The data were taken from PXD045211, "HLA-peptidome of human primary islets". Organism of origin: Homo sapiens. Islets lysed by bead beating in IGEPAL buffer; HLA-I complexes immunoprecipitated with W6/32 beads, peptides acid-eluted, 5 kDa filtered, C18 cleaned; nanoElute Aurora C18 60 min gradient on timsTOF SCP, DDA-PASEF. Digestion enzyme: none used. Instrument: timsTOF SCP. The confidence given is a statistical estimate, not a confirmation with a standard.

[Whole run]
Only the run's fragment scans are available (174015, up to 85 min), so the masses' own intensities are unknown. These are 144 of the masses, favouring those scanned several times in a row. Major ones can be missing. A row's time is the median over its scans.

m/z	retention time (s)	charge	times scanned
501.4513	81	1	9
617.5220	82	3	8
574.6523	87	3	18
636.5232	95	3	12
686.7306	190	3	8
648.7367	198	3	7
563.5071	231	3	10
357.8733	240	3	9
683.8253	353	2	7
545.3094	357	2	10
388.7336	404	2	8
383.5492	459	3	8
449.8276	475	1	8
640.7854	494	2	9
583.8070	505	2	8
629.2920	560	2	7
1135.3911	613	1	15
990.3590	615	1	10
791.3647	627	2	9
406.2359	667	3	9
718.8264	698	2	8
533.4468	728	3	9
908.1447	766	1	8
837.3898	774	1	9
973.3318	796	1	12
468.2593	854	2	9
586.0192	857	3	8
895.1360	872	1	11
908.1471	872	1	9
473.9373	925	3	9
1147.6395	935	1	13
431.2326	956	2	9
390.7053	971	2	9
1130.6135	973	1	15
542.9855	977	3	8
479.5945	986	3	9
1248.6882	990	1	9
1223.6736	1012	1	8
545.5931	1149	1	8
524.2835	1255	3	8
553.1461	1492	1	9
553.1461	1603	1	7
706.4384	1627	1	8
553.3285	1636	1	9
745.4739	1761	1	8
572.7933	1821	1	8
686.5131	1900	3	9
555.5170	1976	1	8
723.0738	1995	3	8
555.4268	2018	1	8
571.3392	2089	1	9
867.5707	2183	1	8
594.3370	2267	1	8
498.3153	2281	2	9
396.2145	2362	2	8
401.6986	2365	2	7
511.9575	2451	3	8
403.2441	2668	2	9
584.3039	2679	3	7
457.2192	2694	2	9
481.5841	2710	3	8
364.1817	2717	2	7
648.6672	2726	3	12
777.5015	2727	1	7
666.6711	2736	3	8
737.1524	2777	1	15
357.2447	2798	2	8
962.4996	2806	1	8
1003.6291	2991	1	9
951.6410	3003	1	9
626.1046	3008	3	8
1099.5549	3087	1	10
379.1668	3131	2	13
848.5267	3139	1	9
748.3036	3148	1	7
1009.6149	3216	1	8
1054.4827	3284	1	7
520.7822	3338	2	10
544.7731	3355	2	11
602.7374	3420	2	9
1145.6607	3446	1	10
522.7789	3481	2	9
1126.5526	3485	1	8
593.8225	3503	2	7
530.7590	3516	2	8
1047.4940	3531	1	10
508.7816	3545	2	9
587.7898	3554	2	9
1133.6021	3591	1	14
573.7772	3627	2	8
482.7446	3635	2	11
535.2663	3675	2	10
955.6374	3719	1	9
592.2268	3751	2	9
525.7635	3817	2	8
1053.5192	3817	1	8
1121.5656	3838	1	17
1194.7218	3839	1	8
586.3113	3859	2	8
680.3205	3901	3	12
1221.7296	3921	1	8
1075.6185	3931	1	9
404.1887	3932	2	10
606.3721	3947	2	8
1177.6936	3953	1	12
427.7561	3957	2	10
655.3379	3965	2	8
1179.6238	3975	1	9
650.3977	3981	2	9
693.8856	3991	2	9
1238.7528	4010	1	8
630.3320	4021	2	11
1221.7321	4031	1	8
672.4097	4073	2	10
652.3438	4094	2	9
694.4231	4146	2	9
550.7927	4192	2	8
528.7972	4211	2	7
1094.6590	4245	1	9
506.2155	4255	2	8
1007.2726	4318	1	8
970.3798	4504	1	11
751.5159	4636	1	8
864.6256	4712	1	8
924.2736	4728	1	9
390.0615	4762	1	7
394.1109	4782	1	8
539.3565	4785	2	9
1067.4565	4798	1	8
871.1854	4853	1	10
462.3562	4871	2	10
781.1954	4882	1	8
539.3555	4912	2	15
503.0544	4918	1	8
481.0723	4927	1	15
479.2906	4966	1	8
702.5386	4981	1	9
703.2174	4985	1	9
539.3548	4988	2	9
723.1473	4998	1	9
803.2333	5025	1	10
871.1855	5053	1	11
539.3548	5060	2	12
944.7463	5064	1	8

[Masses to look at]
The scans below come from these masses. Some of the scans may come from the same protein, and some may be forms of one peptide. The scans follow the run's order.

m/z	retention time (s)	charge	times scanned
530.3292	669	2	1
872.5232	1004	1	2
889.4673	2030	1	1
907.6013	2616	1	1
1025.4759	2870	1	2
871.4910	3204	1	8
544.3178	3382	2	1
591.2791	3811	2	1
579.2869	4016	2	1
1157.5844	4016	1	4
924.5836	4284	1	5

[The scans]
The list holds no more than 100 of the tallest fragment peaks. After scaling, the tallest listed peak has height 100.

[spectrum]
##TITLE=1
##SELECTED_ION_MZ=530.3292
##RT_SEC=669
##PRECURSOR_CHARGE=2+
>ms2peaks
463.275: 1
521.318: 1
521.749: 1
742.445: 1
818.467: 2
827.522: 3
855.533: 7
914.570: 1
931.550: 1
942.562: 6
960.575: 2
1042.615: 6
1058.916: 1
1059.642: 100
Matched peaks: 818.467: y7; 931.550: y8; 742.445: b6; 855.533: b7; 942.562: b8; 463.275: b8-NH3^2+; 914.570: a8; 521.318: p-H2O^2+; 1059.642: p
Putative IDs:
1. KLKKDEISV (98%)

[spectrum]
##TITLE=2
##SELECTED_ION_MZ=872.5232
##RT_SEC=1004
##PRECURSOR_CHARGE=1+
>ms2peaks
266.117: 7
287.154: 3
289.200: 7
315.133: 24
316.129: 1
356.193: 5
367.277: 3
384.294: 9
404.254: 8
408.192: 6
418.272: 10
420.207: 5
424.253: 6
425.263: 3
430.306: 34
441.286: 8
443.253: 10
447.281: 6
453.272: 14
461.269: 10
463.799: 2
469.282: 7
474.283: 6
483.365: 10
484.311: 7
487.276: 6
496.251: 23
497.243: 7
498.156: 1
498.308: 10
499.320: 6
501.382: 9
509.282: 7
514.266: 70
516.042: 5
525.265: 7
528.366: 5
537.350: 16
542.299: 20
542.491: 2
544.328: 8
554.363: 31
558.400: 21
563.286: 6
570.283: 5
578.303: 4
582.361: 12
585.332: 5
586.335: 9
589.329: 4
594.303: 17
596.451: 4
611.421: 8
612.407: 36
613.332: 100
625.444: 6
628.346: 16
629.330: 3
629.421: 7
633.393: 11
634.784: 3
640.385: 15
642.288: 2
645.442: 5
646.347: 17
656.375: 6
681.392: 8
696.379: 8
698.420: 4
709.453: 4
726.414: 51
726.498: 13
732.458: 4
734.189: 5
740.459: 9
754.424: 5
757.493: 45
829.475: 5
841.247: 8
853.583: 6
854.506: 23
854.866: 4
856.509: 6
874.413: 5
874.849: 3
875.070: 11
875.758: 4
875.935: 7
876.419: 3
Matched peaks: 430.306: y4; 558.400: y5; 629.421: y6; 757.493: y7; 315.133: b3; 514.266: b5; 613.332: b6; 726.414: b7; 612.407: y6-NH3; 740.459: y7-NH3; 496.251: b5-H2O; 497.243: b5-NH3; 585.332: a6; 698.420: a7; 854.506: p-H2O
Putative IDs:
1. DQAKAVLK (95%)

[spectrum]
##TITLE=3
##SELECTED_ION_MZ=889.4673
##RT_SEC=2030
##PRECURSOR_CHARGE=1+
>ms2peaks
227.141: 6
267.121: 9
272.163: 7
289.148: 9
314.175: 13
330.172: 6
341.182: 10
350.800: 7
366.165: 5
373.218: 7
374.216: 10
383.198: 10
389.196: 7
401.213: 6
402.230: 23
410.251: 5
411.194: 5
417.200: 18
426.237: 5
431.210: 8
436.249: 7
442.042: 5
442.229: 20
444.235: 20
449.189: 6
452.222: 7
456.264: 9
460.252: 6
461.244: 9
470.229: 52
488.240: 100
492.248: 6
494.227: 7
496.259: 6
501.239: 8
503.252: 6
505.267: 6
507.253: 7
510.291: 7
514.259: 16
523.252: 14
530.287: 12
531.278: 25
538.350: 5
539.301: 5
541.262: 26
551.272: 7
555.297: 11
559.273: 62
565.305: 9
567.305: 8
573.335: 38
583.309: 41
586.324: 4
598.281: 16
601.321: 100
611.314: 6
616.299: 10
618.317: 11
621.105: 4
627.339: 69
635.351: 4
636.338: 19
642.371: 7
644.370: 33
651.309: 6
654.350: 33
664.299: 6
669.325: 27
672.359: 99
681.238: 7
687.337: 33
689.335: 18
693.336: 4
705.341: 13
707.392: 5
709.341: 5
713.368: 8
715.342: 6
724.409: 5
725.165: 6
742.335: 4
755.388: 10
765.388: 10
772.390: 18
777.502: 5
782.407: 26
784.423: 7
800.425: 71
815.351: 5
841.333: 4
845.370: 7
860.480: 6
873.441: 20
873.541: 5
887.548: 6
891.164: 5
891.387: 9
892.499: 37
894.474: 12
Matched peaks: 289.148: y3; 402.230: y4; 531.278: y5; 618.317: y6; 705.341: y7; 272.163: b3; 488.240: b5; 601.321: b6; 672.359: b7; 800.425: b8; 514.259: y5-NH3; 687.337: y7-H2O; 341.182: b4-H2O; 470.229: b5-H2O; 583.309: b6-H2O; 654.350: b7-H2O; 782.407: b8-H2O; 573.335: a6; 644.370: a7; 314.175: int ELA; 330.172: int SEL; 417.200: int LSSE; 442.229: int ELAQ
Putative IDs:
1. ALSSELAQA (99%)

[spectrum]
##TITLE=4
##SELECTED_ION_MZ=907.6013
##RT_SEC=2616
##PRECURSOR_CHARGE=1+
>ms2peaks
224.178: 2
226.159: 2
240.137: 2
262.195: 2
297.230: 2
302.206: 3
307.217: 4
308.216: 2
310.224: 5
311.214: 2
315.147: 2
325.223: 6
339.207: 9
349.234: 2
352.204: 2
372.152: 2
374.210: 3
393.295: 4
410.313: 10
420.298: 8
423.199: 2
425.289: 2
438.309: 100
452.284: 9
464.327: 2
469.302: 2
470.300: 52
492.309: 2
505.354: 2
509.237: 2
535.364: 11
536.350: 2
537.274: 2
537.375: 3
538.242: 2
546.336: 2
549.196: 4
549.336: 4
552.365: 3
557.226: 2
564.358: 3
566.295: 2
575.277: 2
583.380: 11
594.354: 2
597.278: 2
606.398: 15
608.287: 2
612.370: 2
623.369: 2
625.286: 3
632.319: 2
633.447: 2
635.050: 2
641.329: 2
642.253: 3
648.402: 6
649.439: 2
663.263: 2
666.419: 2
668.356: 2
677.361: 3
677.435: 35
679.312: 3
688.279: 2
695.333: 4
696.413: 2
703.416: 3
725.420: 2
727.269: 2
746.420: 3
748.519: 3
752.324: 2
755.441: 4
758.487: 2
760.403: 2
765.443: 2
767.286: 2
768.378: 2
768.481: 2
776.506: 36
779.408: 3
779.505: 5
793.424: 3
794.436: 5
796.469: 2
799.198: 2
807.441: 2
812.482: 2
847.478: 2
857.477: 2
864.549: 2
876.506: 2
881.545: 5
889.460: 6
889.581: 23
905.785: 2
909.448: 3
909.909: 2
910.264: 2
Matched peaks: 302.206: y3; 470.300: y5; 583.380: y6; 779.505: y8; 226.159: b2; 325.223: b3; 438.309: b4; 535.364: b5; 606.398: b6; 677.435: b7; 776.506: b8; 420.298: b4-H2O; 758.487: b8-H2O; 297.230: a3; 410.313: a4; 649.439: a7; 748.519: a8; 889.581: p-H2O; 240.137: int PAA; 339.207: int PAAV; 549.336: int PVIPAA
Putative IDs:
1. KPVIPAAVL (99%)

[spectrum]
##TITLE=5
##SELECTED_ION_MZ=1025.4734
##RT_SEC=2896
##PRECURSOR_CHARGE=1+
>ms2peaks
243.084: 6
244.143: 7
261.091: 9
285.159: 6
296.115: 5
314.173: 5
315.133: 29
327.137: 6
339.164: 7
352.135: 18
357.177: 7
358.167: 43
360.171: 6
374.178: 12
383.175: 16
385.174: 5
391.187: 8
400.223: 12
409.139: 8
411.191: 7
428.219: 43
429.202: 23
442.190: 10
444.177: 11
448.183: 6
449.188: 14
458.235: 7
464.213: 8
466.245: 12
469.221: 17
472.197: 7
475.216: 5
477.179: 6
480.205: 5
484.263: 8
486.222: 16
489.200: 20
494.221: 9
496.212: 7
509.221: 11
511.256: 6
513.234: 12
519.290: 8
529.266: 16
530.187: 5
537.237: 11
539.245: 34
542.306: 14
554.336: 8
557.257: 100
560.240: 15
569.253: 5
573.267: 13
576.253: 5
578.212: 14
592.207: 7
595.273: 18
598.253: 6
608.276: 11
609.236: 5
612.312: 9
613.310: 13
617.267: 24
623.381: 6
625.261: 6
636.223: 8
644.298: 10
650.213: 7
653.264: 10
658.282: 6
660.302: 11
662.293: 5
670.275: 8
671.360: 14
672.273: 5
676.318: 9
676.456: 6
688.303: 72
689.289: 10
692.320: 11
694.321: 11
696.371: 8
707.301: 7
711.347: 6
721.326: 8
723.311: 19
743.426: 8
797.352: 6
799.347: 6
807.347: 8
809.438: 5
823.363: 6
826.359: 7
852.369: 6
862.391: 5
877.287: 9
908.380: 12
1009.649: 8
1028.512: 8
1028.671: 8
Matched peaks: 469.221: y4; 598.253: y5; 711.347: y6; 826.359: y7; 315.133: b3; 428.219: b4; 557.257: b5; 688.303: b6; 908.380: b8; 411.191: b4-NH3; 539.245: b5-H2O; 670.275: b6-H2O; 400.223: a4; 529.266: a5; 660.302: a6; 352.135: int MYG; 357.177: int QDL; 358.167: int DLE; 374.178: int LEM; 486.222: int QDLE; 489.200: int DLEM; 537.237: int LEMY
Putative IDs:
1. AQDLEMYGV (99%)

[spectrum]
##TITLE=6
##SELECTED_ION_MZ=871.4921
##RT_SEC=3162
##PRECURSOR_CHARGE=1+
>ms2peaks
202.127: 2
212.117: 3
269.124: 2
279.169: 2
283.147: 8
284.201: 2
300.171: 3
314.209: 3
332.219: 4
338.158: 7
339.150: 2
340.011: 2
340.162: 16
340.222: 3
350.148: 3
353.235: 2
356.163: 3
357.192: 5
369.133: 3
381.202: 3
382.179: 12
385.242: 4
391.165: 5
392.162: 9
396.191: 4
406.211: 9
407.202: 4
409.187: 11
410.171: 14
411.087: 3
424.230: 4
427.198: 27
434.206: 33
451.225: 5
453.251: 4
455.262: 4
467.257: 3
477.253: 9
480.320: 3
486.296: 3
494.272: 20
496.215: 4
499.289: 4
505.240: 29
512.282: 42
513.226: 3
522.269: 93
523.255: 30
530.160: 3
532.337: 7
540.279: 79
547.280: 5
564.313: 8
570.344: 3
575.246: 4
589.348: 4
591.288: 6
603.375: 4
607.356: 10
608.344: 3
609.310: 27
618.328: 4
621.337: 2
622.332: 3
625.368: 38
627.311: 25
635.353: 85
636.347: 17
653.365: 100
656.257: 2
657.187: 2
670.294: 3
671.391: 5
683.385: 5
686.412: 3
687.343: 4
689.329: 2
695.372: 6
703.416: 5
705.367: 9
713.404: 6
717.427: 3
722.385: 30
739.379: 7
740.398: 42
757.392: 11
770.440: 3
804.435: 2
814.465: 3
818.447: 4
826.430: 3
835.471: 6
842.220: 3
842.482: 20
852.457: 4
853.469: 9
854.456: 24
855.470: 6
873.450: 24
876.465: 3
Matched peaks: 332.219: y3; 532.337: y5; 603.375: y6; 717.427: y7; 814.465: y8; 269.124: b3; 340.162: b4; 427.198: b5; 540.279: b6; 653.365: b7; 740.398: b8; 314.209: y3-H2O; 409.187: b5-H2O; 410.171: b5-NH3; 522.269: b6-H2O; 523.255: b6-NH3; 635.353: b7-H2O; 636.347: b7-NH3; 722.385: b8-H2O; 512.282: a6; 625.368: a7; 853.469: p-H2O; 854.456: p-NH3; 385.242: int ASII; 855.470: p-NH3 M+1
Putative IDs:
1. GPNASIISL (98%)

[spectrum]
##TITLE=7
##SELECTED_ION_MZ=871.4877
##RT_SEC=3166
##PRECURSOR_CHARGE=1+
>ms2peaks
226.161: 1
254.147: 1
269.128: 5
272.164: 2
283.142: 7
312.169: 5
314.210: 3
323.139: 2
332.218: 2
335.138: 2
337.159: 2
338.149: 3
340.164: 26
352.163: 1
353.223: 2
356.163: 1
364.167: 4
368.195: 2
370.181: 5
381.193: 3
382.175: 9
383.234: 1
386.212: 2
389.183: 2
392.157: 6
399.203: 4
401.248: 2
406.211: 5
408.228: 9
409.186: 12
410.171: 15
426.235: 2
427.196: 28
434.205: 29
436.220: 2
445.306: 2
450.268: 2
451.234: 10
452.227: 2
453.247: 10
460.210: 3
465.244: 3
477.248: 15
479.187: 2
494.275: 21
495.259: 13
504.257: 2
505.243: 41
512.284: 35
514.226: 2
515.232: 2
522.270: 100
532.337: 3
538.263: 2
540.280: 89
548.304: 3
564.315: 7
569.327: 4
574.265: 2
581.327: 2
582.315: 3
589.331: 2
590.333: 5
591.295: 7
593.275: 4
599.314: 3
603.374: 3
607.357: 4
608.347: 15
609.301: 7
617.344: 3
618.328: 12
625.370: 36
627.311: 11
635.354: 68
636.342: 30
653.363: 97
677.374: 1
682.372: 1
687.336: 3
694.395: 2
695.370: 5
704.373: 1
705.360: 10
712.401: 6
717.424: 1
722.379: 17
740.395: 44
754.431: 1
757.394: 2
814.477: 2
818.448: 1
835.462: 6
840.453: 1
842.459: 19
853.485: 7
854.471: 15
The same precursor as scan 6 and at about the same time. Recurring here: that scan's b6, b7, b8, y3, y5, y6, y7 and y8.
Matched peaks: 332.218: y3; 445.306: y4; 532.337: y5; 603.374: y6; 717.424: y7; 814.477: y8; 269.128: b3; 340.164: b4; 427.196: b5; 540.280: b6; 653.363: b7; 740.395: b8; 314.210: y3-H2O; 323.139: b4-NH3; 409.186: b5-H2O; 410.171: b5-NH3; 522.270: b6-H2O; 635.354: b7-H2O; 636.342: b7-NH3; 722.379: b8-H2O; 312.169: a4; 399.203: a5; 512.284: a6; 625.370: a7; 712.401: a8; 853.485: p-H2O; 854.471: p-NH3; 254.147: int ASI-H2O; 272.164: int ASI; 283.142: int PNA; 386.212: int NASI; 401.248: int SIIS
Putative IDs:
1. GPNASIISL (98%)

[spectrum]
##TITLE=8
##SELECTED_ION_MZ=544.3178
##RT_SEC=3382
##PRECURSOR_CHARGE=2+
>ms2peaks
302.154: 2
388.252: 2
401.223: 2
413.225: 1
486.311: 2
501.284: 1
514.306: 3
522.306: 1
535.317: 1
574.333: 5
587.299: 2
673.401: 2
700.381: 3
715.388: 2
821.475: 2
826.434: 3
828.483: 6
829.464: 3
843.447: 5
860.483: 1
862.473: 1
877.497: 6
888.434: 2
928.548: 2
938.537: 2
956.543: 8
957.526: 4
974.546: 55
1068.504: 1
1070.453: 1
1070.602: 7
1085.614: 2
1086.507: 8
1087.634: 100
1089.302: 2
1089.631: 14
Matched peaks: 388.252: y3; 574.333: y4; 673.401: y5; 877.497: y7; 974.546: y8; 514.306: b5; 700.381: b6; 828.483: b7; 956.543: b8; 860.483: y7-NH3; 957.526: y8-NH3; 938.537: b8-H2O; 486.311: a5; 928.548: a8; 535.317: p-H2O^2+; 1087.634: p; 302.154: int PGF; 401.223: int PGFV; 587.299: int PGFVW; 715.388: int PGFVWK
Putative IDs:
1. LPGFVWKQL (99%)

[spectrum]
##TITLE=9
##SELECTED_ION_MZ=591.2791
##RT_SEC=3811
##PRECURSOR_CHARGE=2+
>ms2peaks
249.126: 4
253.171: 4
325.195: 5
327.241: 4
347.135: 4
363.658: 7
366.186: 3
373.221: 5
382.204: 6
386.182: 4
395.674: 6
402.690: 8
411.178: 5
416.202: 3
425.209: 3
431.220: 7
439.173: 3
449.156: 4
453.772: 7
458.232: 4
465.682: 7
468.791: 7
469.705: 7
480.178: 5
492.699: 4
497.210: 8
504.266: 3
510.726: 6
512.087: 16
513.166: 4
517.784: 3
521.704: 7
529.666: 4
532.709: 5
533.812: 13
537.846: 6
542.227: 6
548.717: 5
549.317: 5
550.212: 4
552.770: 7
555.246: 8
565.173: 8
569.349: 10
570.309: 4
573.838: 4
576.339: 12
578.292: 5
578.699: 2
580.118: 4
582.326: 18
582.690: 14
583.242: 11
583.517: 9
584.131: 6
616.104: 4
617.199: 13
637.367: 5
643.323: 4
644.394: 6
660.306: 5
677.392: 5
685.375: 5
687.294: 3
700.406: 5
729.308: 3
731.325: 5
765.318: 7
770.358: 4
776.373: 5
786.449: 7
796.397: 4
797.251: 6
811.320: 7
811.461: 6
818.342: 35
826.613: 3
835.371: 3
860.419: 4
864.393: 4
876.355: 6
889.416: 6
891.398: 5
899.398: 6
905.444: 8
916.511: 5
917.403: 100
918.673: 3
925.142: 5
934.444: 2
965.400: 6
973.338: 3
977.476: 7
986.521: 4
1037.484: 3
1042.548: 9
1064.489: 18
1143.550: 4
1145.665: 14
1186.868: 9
Matched peaks: 796.397: y6; 249.126: b2; 386.182: b3; 687.294: b5; 818.342: b6; 917.403: b7; 1064.489: b8; 458.232: y7-H2O^2+; 899.398: b7-H2O; 889.416: a7; 439.173: int HDW
Putative IDs:
1. FTHDWMVFV (80%)

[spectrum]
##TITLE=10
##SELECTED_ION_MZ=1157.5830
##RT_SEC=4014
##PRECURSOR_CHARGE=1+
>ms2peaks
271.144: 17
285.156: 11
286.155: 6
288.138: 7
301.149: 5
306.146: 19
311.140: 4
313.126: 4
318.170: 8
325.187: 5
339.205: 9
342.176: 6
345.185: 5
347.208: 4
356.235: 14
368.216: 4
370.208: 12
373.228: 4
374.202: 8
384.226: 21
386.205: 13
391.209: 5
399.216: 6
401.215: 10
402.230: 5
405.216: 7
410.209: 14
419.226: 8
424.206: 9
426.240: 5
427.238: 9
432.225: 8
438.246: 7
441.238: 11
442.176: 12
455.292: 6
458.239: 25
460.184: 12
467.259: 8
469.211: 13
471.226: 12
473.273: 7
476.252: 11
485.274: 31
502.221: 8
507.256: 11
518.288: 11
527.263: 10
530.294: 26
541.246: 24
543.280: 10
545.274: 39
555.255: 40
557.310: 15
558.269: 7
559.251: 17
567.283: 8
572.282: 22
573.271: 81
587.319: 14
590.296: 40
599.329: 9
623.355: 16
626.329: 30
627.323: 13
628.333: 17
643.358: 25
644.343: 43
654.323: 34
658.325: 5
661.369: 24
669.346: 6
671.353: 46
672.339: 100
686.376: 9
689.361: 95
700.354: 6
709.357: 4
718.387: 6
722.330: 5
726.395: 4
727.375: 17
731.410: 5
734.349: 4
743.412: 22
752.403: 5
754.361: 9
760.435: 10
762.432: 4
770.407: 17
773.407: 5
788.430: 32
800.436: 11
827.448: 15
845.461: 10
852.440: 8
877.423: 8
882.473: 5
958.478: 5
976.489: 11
Matched peaks: 313.126: y2; 469.211: y4; 852.440: y8; 306.146: b3; 419.226: b4; 476.252: b5; 590.296: b6; 689.361: b7; 788.430: b8; 845.461: b9; 976.489: b10; 722.330: y7-NH3; 458.239: b5-H2O; 572.282: b6-H2O; 573.271: b6-NH3; 671.353: b7-H2O; 672.339: b7-NH3; 770.407: b8-H2O; 827.448: b9-H2O; 958.478: b10-H2O; 661.369: a7; 760.435: a8; 271.144: int GNV; 285.156: int LGN; 288.138: int VGM; 370.208: int GNVV; 384.226: int LGNV; 386.205: int TLGN
Putative IDs:
1. GFTLGNVVGMY (99%)

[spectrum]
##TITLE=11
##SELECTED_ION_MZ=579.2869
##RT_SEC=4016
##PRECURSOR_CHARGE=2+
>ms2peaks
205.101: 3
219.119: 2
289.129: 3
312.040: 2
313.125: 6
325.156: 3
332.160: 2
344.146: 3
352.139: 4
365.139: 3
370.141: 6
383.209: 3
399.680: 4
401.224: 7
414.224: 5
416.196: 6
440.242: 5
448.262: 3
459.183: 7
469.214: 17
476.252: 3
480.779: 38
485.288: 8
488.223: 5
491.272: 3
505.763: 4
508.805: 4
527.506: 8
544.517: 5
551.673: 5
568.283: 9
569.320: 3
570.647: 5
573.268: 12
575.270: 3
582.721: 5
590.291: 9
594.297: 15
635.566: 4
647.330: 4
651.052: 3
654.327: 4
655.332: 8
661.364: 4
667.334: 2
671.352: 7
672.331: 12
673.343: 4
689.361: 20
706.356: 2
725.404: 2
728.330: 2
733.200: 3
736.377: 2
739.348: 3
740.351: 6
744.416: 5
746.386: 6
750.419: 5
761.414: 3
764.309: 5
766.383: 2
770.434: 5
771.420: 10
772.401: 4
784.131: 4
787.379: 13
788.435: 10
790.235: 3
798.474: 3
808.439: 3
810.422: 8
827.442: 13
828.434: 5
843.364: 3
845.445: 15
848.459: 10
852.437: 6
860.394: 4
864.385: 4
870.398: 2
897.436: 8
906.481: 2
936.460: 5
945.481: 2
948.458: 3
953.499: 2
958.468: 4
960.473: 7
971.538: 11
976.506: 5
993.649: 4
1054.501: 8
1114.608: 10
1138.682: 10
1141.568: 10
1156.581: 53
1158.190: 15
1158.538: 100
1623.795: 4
The same neutral mass as scan 10, at another charge and at about the same time. Recurring here: that scan's b6, b7, b8, b9, b10, y2, y4 and y8.
Matched peaks: 313.125: y2; 370.141: y3; 469.214: y4; 568.283: y5; 739.348: y7; 852.437: y8; 953.499: y9; 205.101: b2; 476.252: b5; 590.291: b6; 689.361: b7; 788.435: b8; 845.445: b9; 976.506: b10; 352.139: y3-H2O; 936.460: y9-NH3; 401.224: b4-H2O; 573.268: b6-NH3; 671.352: b7-H2O; 672.331: b7-NH3; 770.434: b8-H2O; 771.420: b8-NH3; 827.442: b9-H2O; 828.434: b9-NH3; 958.468: b10-H2O; 448.262: a5; 661.364: a7; 673.343: b7-NH3 M+1
Putative IDs:
1. GFTLGNVVGMY (99%)

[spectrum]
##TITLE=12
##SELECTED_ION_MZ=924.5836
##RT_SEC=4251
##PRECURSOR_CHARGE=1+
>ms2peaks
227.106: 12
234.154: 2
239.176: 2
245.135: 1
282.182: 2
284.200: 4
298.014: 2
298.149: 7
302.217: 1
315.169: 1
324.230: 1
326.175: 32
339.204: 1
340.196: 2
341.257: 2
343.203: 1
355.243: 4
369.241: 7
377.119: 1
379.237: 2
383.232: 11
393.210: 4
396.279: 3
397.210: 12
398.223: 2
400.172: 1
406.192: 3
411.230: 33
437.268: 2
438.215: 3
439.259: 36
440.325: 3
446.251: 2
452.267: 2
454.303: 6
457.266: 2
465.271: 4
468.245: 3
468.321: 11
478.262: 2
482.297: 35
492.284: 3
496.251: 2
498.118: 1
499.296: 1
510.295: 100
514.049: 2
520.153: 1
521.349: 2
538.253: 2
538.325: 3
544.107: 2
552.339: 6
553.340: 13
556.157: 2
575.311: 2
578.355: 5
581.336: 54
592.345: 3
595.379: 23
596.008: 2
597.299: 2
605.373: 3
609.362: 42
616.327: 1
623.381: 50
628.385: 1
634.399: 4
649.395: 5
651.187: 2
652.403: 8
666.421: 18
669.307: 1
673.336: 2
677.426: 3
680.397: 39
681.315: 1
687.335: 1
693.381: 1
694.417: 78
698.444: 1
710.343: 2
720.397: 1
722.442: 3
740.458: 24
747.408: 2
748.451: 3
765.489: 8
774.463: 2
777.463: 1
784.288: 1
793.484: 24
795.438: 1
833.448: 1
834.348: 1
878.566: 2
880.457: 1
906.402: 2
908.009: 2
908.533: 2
Matched peaks: 740.458: y7; 282.182: b3; 411.230: b4; 510.295: b5; 623.381: b6; 694.417: b7; 793.484: b8; 284.200: y3-H2O; 722.442: y7-H2O; 393.210: b4-H2O; 492.284: b5-H2O; 605.373: b6-H2O; 383.232: a4; 482.297: a5; 595.379: a6; 666.421: a7; 765.489: a8; 326.175: int PEV; 439.259: int LPEV; 609.362: int PEVLAV
Putative IDs:
1. ALPEVLAVI (98%)

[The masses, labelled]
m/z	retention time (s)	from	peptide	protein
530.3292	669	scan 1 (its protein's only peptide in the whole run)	KLKKDEISV	TTC19 (rests on one peptide)
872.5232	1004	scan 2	DQAKAVLK	NAT10
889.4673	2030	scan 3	ALSSELAQA	RDX
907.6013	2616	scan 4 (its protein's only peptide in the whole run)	KPVIPAAVL	ETS2 (rests on one peptide)
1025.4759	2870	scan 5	AQDLEMYGV	RDX (or a close relative)
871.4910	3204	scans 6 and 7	GPNASIISL	NAT10
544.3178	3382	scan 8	LPGFVWKQL	HECTD3
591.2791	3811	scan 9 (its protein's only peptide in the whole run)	FTHDWMVFV (uncertain)	MLLT3 (or a close relative), if the peptide is right (rests on one peptide)
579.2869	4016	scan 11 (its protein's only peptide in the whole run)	GFTLGNVVGMY	STMP1 (rests on one peptide)
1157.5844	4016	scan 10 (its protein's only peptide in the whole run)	GFTLGNVVGMY	STMP1 (rests on one peptide)
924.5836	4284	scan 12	ALPEVLAVI	NAT10

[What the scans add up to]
- Scans 2, 6, 7 and 12: 3 peptides of RNA cytidine acetyltransferase (NAT10, Q9H0A0). These scans cover residues 259-266, 569-577 and 980-988 of its 1025 residues.
- Scans 3 and 5: 2 peptides of Radixin (RDX, P35241). These scans cover residues 195-203 and 530-538 of its 583 residues. 1 of the peptides could also come from a close relative.